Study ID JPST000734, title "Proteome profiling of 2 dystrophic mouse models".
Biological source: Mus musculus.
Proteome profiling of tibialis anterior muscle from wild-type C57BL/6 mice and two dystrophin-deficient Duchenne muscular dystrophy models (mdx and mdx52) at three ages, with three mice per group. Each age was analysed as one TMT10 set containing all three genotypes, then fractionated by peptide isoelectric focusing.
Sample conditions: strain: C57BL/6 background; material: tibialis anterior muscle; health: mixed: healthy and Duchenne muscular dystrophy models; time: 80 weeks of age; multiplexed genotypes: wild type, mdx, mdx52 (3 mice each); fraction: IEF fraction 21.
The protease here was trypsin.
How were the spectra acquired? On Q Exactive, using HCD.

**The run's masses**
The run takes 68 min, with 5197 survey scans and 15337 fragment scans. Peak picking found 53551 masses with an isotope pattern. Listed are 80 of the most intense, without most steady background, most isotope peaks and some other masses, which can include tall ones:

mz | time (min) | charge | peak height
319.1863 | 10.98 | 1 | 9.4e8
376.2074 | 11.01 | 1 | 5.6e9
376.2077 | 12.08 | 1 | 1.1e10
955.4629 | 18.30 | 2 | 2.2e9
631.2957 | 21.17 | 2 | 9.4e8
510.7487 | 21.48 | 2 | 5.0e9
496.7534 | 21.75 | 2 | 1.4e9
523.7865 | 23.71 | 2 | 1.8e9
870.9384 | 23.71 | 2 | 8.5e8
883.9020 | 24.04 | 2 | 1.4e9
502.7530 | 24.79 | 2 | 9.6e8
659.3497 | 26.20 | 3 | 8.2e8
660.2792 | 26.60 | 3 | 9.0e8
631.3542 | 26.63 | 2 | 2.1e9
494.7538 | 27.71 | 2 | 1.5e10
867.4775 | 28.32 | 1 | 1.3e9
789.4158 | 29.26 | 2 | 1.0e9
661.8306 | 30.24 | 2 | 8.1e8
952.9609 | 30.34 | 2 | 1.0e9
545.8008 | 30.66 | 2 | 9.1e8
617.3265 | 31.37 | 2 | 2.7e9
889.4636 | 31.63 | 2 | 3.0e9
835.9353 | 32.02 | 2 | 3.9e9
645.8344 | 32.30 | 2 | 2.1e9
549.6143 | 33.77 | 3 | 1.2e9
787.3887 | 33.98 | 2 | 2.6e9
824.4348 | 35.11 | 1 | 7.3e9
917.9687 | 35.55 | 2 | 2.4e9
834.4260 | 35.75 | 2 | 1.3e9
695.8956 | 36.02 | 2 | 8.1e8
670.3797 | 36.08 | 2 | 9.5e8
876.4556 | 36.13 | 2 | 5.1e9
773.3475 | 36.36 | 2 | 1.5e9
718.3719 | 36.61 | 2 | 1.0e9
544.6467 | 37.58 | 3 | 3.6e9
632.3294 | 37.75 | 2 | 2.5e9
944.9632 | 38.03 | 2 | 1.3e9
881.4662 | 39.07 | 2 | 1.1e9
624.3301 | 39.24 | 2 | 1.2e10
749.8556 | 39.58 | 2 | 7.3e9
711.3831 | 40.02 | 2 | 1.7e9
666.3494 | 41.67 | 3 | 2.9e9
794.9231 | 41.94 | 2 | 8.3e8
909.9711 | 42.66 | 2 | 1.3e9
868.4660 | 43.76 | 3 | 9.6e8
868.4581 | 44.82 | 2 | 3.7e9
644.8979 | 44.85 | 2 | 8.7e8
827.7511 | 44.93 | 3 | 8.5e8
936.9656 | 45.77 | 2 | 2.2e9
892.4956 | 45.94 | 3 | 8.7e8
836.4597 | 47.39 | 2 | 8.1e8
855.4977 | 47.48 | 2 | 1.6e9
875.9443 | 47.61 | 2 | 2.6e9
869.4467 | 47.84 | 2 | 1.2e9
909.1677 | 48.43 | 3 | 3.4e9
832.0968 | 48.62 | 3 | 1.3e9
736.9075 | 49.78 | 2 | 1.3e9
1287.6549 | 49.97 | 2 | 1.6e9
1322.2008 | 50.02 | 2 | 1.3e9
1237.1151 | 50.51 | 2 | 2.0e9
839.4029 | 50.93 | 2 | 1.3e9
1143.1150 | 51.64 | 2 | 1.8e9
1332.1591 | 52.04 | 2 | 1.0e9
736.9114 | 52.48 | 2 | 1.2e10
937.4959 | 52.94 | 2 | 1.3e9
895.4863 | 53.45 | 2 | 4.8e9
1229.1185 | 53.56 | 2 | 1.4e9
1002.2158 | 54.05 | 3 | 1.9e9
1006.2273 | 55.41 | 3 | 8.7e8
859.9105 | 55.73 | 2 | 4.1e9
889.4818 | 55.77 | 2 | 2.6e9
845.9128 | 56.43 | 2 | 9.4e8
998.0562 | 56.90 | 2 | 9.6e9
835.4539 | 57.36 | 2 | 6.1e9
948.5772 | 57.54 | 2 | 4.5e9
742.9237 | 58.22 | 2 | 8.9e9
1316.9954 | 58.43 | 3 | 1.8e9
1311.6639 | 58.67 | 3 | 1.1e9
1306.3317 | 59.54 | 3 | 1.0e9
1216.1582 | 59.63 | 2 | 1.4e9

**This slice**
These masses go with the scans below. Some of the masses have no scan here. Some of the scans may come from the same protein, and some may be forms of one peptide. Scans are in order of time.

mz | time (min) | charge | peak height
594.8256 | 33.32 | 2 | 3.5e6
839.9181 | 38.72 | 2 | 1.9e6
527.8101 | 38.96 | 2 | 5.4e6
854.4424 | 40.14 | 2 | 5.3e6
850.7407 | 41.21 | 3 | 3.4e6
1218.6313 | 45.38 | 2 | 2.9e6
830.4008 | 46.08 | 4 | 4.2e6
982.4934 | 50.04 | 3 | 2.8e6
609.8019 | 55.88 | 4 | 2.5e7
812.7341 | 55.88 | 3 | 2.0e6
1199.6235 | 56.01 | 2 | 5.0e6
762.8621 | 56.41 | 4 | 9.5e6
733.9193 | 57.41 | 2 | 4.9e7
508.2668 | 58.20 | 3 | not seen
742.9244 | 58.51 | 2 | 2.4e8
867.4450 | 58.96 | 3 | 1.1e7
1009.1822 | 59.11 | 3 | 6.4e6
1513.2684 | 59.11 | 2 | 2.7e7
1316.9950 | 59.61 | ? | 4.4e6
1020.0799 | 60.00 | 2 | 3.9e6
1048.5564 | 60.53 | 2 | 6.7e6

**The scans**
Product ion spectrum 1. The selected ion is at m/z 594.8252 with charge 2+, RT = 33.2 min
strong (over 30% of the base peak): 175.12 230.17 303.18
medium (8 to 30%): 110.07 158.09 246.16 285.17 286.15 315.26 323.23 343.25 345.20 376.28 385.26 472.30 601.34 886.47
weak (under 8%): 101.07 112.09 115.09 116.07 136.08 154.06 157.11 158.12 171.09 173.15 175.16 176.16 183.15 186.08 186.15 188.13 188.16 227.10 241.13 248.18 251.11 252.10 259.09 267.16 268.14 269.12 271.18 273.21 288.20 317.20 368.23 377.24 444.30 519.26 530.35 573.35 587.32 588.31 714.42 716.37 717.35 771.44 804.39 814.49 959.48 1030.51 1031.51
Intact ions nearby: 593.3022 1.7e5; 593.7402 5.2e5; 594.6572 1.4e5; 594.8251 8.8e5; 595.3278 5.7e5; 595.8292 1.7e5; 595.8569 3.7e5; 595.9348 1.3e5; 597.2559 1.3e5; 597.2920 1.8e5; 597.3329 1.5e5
Ranking: {"[+229.1629]-LEELGDQR": "high"}
From: Inositol 1,4,5-trisphosphate-gated calcium channel ITPR1 (Itpr1, P11881)
Ion assignments: 175.12 [y1] | 303.18 [y2] | 588.31 [y5] | 717.35 [y6] | 343.25 [b1] | 472.30 [b2] | 601.34 [b3] | 714.42 [b4] | 771.44 [b5] | 886.47 [b6] | 157.11 [y1-18] | 158.09 [y1-17] | 285.17 [y2-18] | 286.15 [y2-17] | 315.26 [a1] | 444.30 [a2] | 573.35 [a3] | 259.09 [EE internal] | 101.07 [Q immonium] | 112.09 [R-17 immonium] | 230.17 [tag ion]

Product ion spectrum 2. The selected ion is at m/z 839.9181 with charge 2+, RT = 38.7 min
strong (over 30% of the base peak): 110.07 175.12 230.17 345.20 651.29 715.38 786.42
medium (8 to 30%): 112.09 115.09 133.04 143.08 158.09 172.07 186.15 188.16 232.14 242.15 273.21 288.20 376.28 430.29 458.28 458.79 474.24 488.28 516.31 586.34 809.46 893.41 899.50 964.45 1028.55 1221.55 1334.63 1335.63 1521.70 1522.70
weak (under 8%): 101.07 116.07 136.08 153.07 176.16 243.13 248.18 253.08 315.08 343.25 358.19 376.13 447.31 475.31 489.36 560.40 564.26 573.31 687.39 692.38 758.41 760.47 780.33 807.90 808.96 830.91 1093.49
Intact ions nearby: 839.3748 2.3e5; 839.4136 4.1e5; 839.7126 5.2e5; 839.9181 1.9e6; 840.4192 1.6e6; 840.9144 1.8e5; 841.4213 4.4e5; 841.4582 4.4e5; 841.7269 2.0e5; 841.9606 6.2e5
Ranking: {"[+229.1629]-DIQEALESC[+57.0215]QTR": "high"}
From: Transmembrane and coiled-coil domain protein 3 (Tmcc3, Q8R310)
Ion assignments: 175.12 [y1] | 564.26 [y4] | 651.29 [y5] | 780.33 [y6] | 893.41 [y7] | 964.45 [y8] | 1093.49 [y9] | 1221.55 [y10] | 1334.63 [y11] | 345.20 [b1] | 458.28 [b2] | 586.34 [b3] | 715.38 [b4] | 786.42 [b5] | 899.50 [b6] | 1028.55 [b7] | 158.09 [y1-17] | 430.29 [a2] | 687.39 [a4] | 830.91 [prec-18^2] | 242.15 [IQ internal] | 243.13 [LE internal] | 376.13 [SC[+57.0215]Q internal] | 101.07 [Q immonium] | 112.09 [R-17 immonium] | 133.04 [C(cam) immonium] | 230.17 [tag ion] | 1335.63 [y11 iso1]

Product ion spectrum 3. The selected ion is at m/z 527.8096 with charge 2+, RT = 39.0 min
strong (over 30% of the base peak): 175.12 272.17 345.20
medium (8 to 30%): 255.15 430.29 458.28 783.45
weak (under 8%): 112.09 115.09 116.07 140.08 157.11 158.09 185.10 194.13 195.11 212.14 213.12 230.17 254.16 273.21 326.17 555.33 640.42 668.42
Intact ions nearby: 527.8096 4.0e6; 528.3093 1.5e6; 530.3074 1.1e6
Ranking: {"[+229.1629]-DLPLDPR": "high"}
From: Transport and Golgi organization protein 1 homolog (Mia3, Q8BI84)
Ion assignments: 175.12 [y1] | 272.17 [y2] | 345.20 [b1] | 458.28 [b2] | 555.33 [b3] | 668.42 [b4] | 783.45 [b5] | 157.11 [y1-18] | 158.09 [y1-17] | 254.16 [y2-18] | 255.15 [y2-17] | 430.29 [a2] | 640.42 [a4] | 326.17 [PLD internal] | 112.09 [R-17 immonium] | 230.17 [tag ion]

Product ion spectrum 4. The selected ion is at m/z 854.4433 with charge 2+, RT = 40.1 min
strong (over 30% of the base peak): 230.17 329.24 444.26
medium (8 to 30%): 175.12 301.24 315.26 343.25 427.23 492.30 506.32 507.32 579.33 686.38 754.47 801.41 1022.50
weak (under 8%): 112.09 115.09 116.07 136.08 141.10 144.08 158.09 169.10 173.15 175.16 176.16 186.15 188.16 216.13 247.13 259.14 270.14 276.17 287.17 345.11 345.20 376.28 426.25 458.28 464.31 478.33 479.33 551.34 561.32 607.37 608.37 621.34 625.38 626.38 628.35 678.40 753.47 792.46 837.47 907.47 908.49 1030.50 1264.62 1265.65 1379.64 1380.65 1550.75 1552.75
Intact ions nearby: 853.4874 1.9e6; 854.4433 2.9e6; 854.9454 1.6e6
Ranking: {"[+229.1629]-VYSVNDDLEPATR": "high"}
From: Expressed sequence AI182371 (AI182371, A2AS37)
Ion assignments: 175.12 [y1] | 276.17 [y2] | 444.26 [y4] | 686.38 [y6] | 801.41 [y7] | 1379.64 [y12] | 329.24 [b1] | 492.30 [b2] | 579.33 [b3] | 678.40 [b4] | 907.47 [b6] | 1022.50 [b7] | 1264.62 [b9] | 158.09 [y1-17] | 259.14 [y2-17] | 426.25 [y4-18] | 427.23 [y4-17] | 561.32 [b3-18] | 301.24 [a1] | 464.31 [a2] | 551.34 [a3] | 141.10 [PA-28 internal] | 169.10 [PA internal] | 270.14 [PAT internal] | 345.11 [NDD internal] | 112.09 [R-17 immonium] | 136.08 [Y immonium] | 230.17 [tag ion] | 1380.65 [y12 iso1]

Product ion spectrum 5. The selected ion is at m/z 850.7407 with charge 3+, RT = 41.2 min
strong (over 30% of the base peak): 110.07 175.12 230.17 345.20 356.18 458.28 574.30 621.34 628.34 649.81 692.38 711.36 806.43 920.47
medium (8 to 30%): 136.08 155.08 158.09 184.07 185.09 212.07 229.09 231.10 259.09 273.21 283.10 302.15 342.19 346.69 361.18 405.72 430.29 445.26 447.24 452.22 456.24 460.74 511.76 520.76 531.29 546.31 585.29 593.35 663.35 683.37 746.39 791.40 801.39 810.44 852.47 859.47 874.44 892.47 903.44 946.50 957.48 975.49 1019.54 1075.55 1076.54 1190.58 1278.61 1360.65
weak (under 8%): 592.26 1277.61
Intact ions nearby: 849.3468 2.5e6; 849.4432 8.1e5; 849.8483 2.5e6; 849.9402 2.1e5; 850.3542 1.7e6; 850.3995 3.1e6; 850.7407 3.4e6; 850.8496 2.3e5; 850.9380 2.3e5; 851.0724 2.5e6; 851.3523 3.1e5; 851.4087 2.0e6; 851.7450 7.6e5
Ranking: {"[+229.1629]-ASGEHVTEEEIESLM[+15.9949]K[+229.1629]DGD": "fairly high"}
From: Troponin C, skeletal muscle (Tnnc2, P20801)
Ion assignments: 663.35 [y4] | 445.26 [b3] | 574.30 [b4] | 711.36 [b5] | 356.18 [b5^2] | 405.72 [b6^2] | 456.24 [b7^2] | 520.76 [b8^2] | 585.29 [b9^2] | 649.81 [b10^2] | 746.39 [y5-64] | 859.47 [y6-64] | 946.50 [y7-64] | 1075.55 [y8-64] | 447.24 [b7-18^2] | 511.76 [b8-18^2] | 273.21 [a1] | 546.31 [a4] | 683.37 [a5] | 110.07 [H immonium] | 230.17 [tag ion] | 1076.54 [y8-64 iso1]

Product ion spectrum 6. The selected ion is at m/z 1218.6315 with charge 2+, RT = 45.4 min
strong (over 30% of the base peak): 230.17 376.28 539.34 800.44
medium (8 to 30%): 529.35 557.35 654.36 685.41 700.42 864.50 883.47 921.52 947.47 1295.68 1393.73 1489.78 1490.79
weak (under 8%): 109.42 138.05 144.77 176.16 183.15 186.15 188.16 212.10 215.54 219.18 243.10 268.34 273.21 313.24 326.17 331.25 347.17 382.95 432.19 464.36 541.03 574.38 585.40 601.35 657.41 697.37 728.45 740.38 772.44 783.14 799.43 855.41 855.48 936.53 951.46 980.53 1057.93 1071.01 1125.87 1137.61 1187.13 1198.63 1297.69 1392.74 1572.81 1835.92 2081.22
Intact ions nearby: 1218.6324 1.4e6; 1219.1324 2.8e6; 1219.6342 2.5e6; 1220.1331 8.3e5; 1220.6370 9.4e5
Ranking: {"[+229.1629]-VK[+100.0160]QDM[+15.9949]PPPGGYGPIDYK[+229.1629]": "fairly high"}
From: NADH dehydrogenase [ubiquinone] 1 alpha subcomplex subunit 13 (Ndufa13, Q9ERS2)
Ion assignments: 376.28 [y1] | 539.34 [y2] | 654.36 [y3] | 864.50 [y5] | 921.52 [y6] | 1198.63 [y9] | 1295.68 [y10] | 1392.74 [y11] | 1489.78 [y12] | 557.35 [b2] | 685.41 [b3] | 800.44 [b4] | 947.47 [b5] | 883.47 [b5-64] | 980.53 [b6-64] | 529.35 [a2] | 657.41 [a3] | 772.44 [a4] | 212.10 [PGG internal] | 326.17 [PID internal] | 432.19 [PGGYG internal] | 230.17 [tag ion] | 1490.79 [y12 iso1]

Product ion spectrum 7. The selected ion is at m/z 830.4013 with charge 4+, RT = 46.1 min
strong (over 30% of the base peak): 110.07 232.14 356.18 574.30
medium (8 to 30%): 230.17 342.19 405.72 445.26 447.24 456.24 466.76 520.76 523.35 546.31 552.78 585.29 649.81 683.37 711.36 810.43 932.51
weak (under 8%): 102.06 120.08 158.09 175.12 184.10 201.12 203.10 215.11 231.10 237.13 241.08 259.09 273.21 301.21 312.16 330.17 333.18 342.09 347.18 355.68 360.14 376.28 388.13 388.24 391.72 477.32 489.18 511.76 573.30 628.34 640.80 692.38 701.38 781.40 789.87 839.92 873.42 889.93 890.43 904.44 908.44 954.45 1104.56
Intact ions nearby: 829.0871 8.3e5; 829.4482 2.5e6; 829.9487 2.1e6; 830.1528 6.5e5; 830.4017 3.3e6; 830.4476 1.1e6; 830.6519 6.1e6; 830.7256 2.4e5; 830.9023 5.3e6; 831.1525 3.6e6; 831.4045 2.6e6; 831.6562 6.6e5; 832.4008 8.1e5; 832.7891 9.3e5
Compared with scan 5, this peptide measures about 768.38 Da heavier. Recurring here: that scan's b4, b5, b5^2, b6^2, b7^2, b8^2, b9^2 and b10^2.
Ranking: {"[+229.1629]-ASGEHVTEEEIESLMK[+100.0160]DGDK[+229.1629]NNDGR": "fairly high"}
From: Troponin C, skeletal muscle (Tnnc2, P20801)
Ion assignments: 175.12 [y1] | 232.14 [y2] | 932.51 [y6] | 466.76 [y6^2] | 1104.56 [y8] | 552.78 [y8^2] | 789.87 [y11^2] | 889.93 [y13^2] | 954.45 [y14^2] | 301.21 [b1] | 388.24 [b2] | 445.26 [b3] | 574.30 [b4] | 711.36 [b5] | 356.18 [b5^2] | 810.43 [b6] | 405.72 [b6^2] | 456.24 [b7^2] | 520.76 [b8^2] | 585.29 [b9^2] | 649.81 [b10^2] | 158.09 [y1-17] | 215.11 [y2-17] | 347.18 [b5-18^2] | 447.24 [b7-18^2] | 511.76 [b8-18^2] | 640.80 [b10-18^2] | 273.21 [a1] | 546.31 [a4] | 683.37 [a5] | 201.12 [VT internal] | 203.10 [TE-28 internal] | 231.10 [TE internal] | 237.13 [HV internal] | 241.08 [EE-18 internal] | 259.09 [EE internal] | 312.16 [VTE-18 internal] | 330.17 [VTE internal] | 360.14 [TEE internal] | 388.13 [EEE internal] | 489.18 [TEEE internal] | 701.38 [DK[+229.1629]NN internal] | 102.06 [E immonium] | 110.07 [H immonium] | 230.17 [tag ion] | 890.43 [y13^2 iso1]

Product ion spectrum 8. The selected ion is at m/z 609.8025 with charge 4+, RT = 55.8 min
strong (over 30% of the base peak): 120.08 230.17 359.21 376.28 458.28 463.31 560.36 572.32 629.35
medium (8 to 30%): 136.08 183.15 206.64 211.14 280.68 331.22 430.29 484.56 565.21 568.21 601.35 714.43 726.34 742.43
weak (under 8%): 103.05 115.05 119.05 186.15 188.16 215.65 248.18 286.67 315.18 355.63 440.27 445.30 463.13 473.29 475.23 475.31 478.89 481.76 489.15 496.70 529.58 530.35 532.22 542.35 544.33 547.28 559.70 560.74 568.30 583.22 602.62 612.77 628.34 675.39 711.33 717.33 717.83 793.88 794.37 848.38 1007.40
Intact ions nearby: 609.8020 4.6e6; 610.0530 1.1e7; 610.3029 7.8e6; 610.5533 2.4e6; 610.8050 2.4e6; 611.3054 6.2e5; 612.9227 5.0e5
Ranking: {"[+229.1629]-EVNGLPIMESNYFDPSK[+229.1629], carrying a calcium ion in place of two protons (+37.947 Da) at an undetermined site": "fairly high"}
From: NADH dehydrogenase [ubiquinone] 1 beta subcomplex subunit 11, mitochondrial (Ndufb11, O09111)
Ion assignments: 376.28 [y1] | 463.31 [y2] | 560.36 [y3] | 280.68 [y3^2] | 675.39 [y4] | 359.21 [b1] | 458.28 [b2] | 572.32 [b3] | 629.35 [b4] | 742.43 [b5] | 445.30 [y2-18] | 542.35 [y3-18] | 440.27 [b2-18] | 331.22 [a1] | 430.29 [a2] | 544.33 [a3] | 601.35 [a4] | 714.43 [a5] | 183.15 [LP-28 internal] | 211.14 [LP internal] | 120.08 [F immonium] | 136.08 [Y immonium] | 230.17 [tag ion]

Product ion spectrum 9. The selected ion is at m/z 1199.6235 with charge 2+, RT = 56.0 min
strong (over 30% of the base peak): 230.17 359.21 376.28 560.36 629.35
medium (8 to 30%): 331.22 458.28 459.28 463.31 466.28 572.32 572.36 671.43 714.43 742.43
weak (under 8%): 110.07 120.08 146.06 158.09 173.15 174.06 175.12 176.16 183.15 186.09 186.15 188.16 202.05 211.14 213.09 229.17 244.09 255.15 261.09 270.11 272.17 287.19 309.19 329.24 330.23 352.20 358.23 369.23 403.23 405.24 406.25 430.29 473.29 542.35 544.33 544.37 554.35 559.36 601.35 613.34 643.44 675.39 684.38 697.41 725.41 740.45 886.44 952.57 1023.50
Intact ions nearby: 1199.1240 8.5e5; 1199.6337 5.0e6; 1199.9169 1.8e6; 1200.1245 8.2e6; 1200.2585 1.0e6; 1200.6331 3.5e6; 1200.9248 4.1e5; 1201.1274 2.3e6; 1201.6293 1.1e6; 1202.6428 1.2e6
Compared with scan 8, this peptide measures about 37.95 Da lighter. Recurring here: that scan's b2, b3, b4, b5, y1, y2, y3 and y4.
Ranking: {"[+229.1629]-EVNGLPIMESNYFDPSK[+229.1629]": "high"}
From: NADH dehydrogenase [ubiquinone] 1 beta subcomplex subunit 11, mitochondrial (Ndufb11, O09111)
Ion assignments: 376.28 [y1] | 463.31 [y2] | 560.36 [y3] | 675.39 [y4] | 359.21 [b1] | 458.28 [b2] | 572.32 [b3] | 629.35 [b4] | 742.43 [b5] | 952.57 [b7] | 542.35 [y3-18] | 725.41 [b5-17] | 331.22 [a1] | 430.29 [a2] | 544.33 [a3] | 601.35 [a4] | 714.43 [a5] | 183.15 [LP-28 internal] | 211.14 [LP internal] | 213.09 [DP internal] | 261.09 [ME internal] | 120.08 [F immonium] | 230.17 [tag ion]

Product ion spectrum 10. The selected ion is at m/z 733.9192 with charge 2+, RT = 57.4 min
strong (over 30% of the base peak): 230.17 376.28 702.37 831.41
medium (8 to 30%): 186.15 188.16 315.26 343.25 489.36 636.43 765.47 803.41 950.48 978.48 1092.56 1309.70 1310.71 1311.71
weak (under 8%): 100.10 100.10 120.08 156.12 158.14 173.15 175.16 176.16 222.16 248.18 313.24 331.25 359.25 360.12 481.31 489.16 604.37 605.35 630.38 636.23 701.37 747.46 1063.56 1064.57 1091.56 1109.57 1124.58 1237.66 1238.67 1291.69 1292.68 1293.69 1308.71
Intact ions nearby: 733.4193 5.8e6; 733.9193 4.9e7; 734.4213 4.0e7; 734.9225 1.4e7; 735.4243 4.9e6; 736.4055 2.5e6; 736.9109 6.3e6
Ranking: {"[+229.1629]-IDFD[-18.0106]EFLK[+229.1629]": "fairly high", "[+229.1629]-ID[-18.0106]FDEFLK[+229.1629]": "very low"}
Same sequence; the site is what is uncertain.
From: Troponin C, skeletal muscle (Tnnc2, P20801)
Ion assignments (first sequence): 376.28 [y1] | 489.36 [y2] | 636.43 [y3] | 765.47 [y4] | 1124.58 [y7] | 343.25 [b1] | 605.35 [b3] | 702.37 [b4] | 831.41 [b5] | 978.48 [b6] | 1091.56 [b7] | 359.25 [y1-17] | 747.46 [y4-18] | 315.26 [a1] | 803.41 [a5] | 950.48 [a6] | 1063.56 [a7] | 360.12 [DFD[-18.0106] internal] | 489.16 [DFD[-18.0106]E internal] | 120.08 [F immonium] | 230.17 [tag ion] | 1064.57 [a7 iso1] | 1092.56 [b7 iso1]

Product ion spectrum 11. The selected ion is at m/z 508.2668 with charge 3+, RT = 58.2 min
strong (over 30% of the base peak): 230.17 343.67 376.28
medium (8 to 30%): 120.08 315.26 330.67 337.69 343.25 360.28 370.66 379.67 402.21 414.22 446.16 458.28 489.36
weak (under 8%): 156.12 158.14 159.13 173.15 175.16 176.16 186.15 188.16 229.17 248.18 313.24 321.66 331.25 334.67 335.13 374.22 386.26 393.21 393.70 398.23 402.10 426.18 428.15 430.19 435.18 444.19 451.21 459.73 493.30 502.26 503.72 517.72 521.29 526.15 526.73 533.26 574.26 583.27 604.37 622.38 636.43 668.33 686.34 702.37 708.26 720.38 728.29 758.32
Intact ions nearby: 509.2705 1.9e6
Relative to scan 10, this peptide measures about 55.95 Da heavier. Shared peaks include scan 10's b1, y1, y2 and y3. Moved by the same mass: scan 10's b4 to 758.32.
Ranking: {"[+229.1629]-IDFDEFLK[+229.1629] + a calcium ion in place of two protons (+37.947 Da) (site open)": "fairly high"}
From: Troponin C, skeletal muscle (Tnnc2, P20801)
Ion assignments: 376.28 [y1] | 489.36 [y2] | 636.43 [y3] | 459.73 [y5^2] | 533.26 [y6^2] | 343.25 [b1] | 458.28 [b2] | 758.32 [b4] | 451.21 [y5-17^2] | 315.26 [a1] | 502.26 [prec-18^3] | 120.08 [F immonium] | 230.17 [tag ion]

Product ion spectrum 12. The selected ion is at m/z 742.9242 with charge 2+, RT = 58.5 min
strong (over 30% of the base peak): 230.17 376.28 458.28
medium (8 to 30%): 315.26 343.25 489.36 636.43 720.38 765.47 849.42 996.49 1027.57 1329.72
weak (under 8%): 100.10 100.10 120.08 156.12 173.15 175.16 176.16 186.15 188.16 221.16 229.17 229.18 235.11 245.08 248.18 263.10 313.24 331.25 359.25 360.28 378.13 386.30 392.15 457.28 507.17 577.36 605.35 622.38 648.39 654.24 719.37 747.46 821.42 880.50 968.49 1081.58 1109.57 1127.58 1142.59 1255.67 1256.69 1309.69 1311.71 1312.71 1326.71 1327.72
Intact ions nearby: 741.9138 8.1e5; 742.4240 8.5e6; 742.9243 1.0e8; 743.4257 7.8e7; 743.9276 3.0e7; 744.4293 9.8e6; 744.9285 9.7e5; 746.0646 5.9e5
Against scan 10, this peptide measures about 18.01 Da heavier. The peaks in common include that scan's b1, b3, y1, y2, y3 and y4. Shifted by that mass: scan 10's b4 to 720.38, b5 to 849.42, b6 to 996.49, b7 to 1109.57, y7 to 1142.59.
Ranking: {"[+229.1629]-IDFDEFLK[+229.1629]": "high"}
From: Troponin C, skeletal muscle (Tnnc2, P20801)
Ion assignments: 376.28 [y1] | 489.36 [y2] | 636.43 [y3] | 765.47 [y4] | 880.50 [y5] | 1027.57 [y6] | 1142.59 [y7] | 343.25 [b1] | 458.28 [b2] | 605.35 [b3] | 720.38 [b4] | 849.42 [b5] | 996.49 [b6] | 1109.57 [b7] | 359.25 [y1-17] | 747.46 [y4-18] | 315.26 [a1] | 577.36 [a3] | 821.42 [a5] | 968.49 [a6] | 1081.58 [a7] | 235.11 [DF-28 internal] | 245.08 [DE internal] | 263.10 [DF internal] | 378.13 [DFD internal] | 392.15 [FDE internal] | 507.17 [DFDE internal] | 120.08 [F immonium] | 230.17 [tag ion]

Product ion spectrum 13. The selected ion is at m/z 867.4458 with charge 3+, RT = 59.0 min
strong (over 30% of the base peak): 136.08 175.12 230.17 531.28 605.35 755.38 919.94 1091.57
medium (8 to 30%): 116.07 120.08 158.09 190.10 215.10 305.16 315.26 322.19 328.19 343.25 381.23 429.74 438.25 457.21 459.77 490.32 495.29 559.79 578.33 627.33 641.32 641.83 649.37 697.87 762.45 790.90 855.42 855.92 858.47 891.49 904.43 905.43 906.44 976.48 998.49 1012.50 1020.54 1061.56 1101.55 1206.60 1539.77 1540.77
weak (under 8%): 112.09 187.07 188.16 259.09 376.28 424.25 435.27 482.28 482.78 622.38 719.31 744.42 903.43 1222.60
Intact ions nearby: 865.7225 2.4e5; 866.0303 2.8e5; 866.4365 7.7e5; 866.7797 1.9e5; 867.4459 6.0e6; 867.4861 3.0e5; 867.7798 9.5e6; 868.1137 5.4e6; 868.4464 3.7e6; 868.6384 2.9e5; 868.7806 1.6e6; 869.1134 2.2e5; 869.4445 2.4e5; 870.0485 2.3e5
Ranking: {"[+229.1629]-IFDRNADGYIDAEELAE[+14.0157]IFR": "fairly high"}
From: Troponin C, skeletal muscle (Tnnc2, P20801)
Ion assignments: 175.12 [y1] | 322.19 [y2] | 435.27 [y3] | 578.33 [y4] | 649.37 [y5] | 762.45 [y6] | 891.49 [y7] | 1020.54 [y8] | 1091.57 [y9] | 1206.60 [y10] | 1539.77 [y13] | 998.49 [y17^2] | 343.25 [b1] | 490.32 [b2] | 605.35 [b3] | 381.23 [b4^2] | 438.25 [b5^2] | 1061.56 [b7] | 531.28 [b7^2] | 559.79 [b8^2] | 641.32 [b9^2] | 697.87 [b10^2] | 755.38 [b11^2] | 790.90 [b12^2] | 855.42 [b13^2] | 919.94 [b14^2] | 976.48 [b15^2] | 158.09 [y1-17] | 305.16 [y2-17] | 744.42 [b4-17] | 858.47 [b5-17] | 429.74 [b5-17^2] | 1101.55 [b8-17] | 315.26 [a1] | 187.07 [AD internal] | 215.10 [AE[+14.0157] internal] | 259.09 [EE internal] | 328.19 [LAE[+14.0157] internal] | 457.21 [DRNA internal] | 112.09 [R-17 immonium] | 120.08 [F immonium] | 136.08 [Y immonium] | 230.17 [tag ion] | 641.83 [b9^2 iso1] | 855.92 [b13^2 iso1] | 1540.77 [y13 iso1]

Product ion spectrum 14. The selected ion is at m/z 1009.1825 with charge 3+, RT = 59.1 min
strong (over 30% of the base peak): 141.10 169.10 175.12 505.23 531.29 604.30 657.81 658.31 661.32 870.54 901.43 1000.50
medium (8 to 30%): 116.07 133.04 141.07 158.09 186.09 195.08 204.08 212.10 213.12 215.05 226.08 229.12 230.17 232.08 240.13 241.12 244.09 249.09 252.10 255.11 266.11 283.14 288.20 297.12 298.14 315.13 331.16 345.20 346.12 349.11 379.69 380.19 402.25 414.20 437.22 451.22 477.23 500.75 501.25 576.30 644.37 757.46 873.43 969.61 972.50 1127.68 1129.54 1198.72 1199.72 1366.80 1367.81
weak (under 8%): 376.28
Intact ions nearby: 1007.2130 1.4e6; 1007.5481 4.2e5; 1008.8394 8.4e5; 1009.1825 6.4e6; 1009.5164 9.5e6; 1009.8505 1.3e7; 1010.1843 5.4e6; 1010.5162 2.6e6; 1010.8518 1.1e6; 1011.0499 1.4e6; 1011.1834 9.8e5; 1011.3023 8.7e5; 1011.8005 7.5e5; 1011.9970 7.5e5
Ranking: {"[+229.1629]-DC[+57.0215]VGPE[+14.0157]VENAC[+57.0215]ANPAAGTVILLENLR": "fairly high"}
From: Phosphoglycerate kinase 1 (Pgk1, P09411)
Ion assignments: 175.12 [y1] | 288.20 [y2] | 402.25 [y3] | 531.29 [y4] | 644.37 [y5] | 757.46 [y6] | 870.54 [y7] | 969.61 [y8] | 1127.68 [y10] | 1198.72 [y11] | 1366.80 [y13] | 345.20 [b1] | 505.23 [b2] | 604.30 [b3] | 661.32 [b4] | 901.43 [b6] | 1000.50 [b7] | 1129.54 [b8] | 158.09 [y1-17] | 477.23 [a2] | 576.30 [a3] | 873.43 [a6] | 972.50 [a7] | 141.10 [PA-28 internal] | 169.10 [PA internal] | 186.09 [NA internal] | 204.08 [AC[+57.0215]-28 internal] | 212.10 [NP internal] | 213.12 [PE[+14.0157]-28 internal] | 226.08 [EN-18 internal] | 229.12 [VE internal] | 232.08 [AC[+57.0215] internal] | 240.13 [PAA internal] | 241.12 [PE[+14.0157] internal] | 244.09 [EN internal] | 283.14 [ANP internal] | 297.12 [ENA-18 internal] | 298.14 [GPE[+14.0157] internal] | 315.13 [ENA internal] | 346.12 [NAC[+57.0215] internal] | 414.20 [VENA internal] | 133.04 [C(cam) immonium] | 230.17 [tag ion] | 1199.72 [y11 iso1] | 1367.81 [y13 iso1]

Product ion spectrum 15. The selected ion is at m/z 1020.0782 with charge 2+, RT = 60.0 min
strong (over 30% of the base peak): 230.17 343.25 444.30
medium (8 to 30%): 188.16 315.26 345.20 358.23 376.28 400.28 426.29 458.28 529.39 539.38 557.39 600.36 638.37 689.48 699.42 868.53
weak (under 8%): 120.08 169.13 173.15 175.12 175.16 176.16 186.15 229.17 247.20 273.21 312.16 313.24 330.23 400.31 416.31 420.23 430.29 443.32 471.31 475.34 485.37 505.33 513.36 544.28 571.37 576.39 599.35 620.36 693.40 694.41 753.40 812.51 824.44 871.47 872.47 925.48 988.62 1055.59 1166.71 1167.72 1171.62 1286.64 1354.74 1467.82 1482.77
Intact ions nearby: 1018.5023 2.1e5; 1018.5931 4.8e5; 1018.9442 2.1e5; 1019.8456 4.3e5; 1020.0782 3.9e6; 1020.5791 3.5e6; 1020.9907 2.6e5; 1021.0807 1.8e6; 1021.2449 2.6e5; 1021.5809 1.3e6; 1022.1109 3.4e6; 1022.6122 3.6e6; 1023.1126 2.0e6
Ranking: {"[+229.1629]-ITLPVDFVTADK[+229.1629]FD": "high"}
From: Phosphoglycerate kinase 1 (Pgk1, P09411)
Ion assignments: 638.37 [y3] | 753.40 [y4] | 824.44 [y5] | 925.48 [y6] | 1171.62 [y8] | 1286.64 [y9] | 1482.77 [y11] | 343.25 [b1] | 444.30 [b2] | 557.39 [b3] | 868.53 [b6] | 620.36 [y3-18] | 426.29 [b2-18] | 539.38 [b3-18] | 315.26 [a1] | 416.31 [a2] | 529.39 [a3] | 312.16 [PVD internal] | 120.08 [F immonium] | 230.17 [tag ion]

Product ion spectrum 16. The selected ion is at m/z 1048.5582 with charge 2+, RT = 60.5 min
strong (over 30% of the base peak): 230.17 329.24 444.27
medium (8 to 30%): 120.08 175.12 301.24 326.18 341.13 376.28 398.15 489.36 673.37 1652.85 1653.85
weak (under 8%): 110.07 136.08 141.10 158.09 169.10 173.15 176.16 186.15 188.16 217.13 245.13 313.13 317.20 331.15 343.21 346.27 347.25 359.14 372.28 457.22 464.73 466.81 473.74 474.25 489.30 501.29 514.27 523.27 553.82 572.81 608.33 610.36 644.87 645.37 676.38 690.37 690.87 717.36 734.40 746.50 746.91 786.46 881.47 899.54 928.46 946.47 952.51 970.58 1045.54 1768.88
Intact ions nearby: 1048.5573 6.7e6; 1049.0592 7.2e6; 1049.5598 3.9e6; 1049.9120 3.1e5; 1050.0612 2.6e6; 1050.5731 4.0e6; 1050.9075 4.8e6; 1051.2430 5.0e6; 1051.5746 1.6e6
Ranking: {"[+229.1629]-VN[+0.9840]GSEQTVVAFFIMPAR": "high"}
From: Glycogen [starch] synthase, muscle (Gys1, Q9Z1E4)
Ion assignments: 175.12 [y1] | 343.21 [y3] | 474.25 [y4] | 734.40 [y6] | 881.47 [y7] | 952.51 [y8] | 690.37 [y12^2] | 1652.85 [y15] | 329.24 [b1] | 444.27 [b2] | 501.29 [b3] | 717.36 [b5] | 946.47 [b7] | 1045.54 [b8] | 158.09 [y1-17] | 326.18 [y3-17] | 457.22 [y4-17] | 928.46 [b7-18] | 301.24 [a1] | 141.10 [PA-28 internal] | 169.10 [PA internal] | 120.08 [F immonium] | 230.17 [tag ion] | 690.87 [y12^2 iso1] | 1653.85 [y15 iso1]

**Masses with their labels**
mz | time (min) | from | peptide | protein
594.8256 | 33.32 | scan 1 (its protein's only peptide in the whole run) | [+229.1629]-LEELGDQR | Itpr1 (rests on one peptide)
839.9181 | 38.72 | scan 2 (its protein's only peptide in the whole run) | [+229.1629]-DIQEALESC[+57.0215]QTR | Tmcc3 (rests on one peptide)
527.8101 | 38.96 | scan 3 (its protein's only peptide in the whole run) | [+229.1629]-DLPLDPR | Mia3 (rests on one peptide)
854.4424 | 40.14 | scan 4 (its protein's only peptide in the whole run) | [+229.1629]-VYSVNDDLEPATR | Expressed sequence AI182371 (A2AS37) (rests on one peptide)
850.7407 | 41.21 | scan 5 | [+229.1629]-ASGEHVTEEEIESLM[+15.9949]K[+229.1629]DGD | Tnnc2
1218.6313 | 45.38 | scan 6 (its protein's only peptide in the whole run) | [+229.1629]-VK[+100.0160]QDM[+15.9949]PPPGGYGPIDYK[+229.1629] | Ndufa13 (rests on one peptide)
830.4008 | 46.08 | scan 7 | [+229.1629]-ASGEHVTEEEIESLMK[+100.0160]DGDK[+229.1629]NNDGR | Tnnc2
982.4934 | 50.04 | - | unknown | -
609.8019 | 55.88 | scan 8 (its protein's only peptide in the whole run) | [+229.1629]-EVNGLPIMESNYFDPSK[+229.1629] with a calcium ion in place of two protons (+37.947 Da); the site is not settled | Ndufb11 (rests on one peptide)
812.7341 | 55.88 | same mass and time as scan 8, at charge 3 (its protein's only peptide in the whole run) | [+229.1629]-EVNGLPIMESNYFDPSK[+229.1629] + a calcium ion in place of two protons (+37.947 Da) (site open) | Ndufb11 (rests on one peptide)
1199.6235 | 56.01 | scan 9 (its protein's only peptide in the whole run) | [+229.1629]-EVNGLPIMESNYFDPSK[+229.1629] | Ndufb11 (rests on one peptide)
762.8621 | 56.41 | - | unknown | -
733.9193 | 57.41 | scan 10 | [+229.1629]-IDFD[-18.0106]EFLK[+229.1629] (site uncertain) | Tnnc2
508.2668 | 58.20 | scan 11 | [+229.1629]-IDFDEFLK[+229.1629] + a calcium ion in place of two protons (+37.947 Da) (site open) | Tnnc2
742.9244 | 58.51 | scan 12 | [+229.1629]-IDFDEFLK[+229.1629] | Tnnc2
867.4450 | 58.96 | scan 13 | [+229.1629]-IFDRNADGYIDAEELAE[+14.0157]IFR | Tnnc2
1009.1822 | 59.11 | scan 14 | [+229.1629]-DC[+57.0215]VGPE[+14.0157]VENAC[+57.0215]ANPAAGTVILLENLR | Pgk1
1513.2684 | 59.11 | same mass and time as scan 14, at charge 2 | [+229.1629]-DC[+57.0215]VGPE[+14.0157]VENAC[+57.0215]ANPAAGTVILLENLR | Pgk1
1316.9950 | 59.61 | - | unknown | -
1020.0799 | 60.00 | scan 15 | [+229.1629]-ITLPVDFVTADK[+229.1629]FD | Pgk1
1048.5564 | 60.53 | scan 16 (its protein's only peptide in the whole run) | [+229.1629]-VN[+0.9840]GSEQTVVAFFIMPAR | Gys1 (rests on one peptide)

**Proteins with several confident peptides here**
- Scans 5, 7, 10, 11, 12 and 13: 4 peptides of Troponin C, skeletal muscle (Tnnc2, P20801). These scans cover residues 102-154 of its 160 residues.
- Scans 14 and 15: 2 peptides of Phosphoglycerate kinase 1 (Pgk1, P09411). These scans cover residues 98-123 and 280-293 of its 417 residues.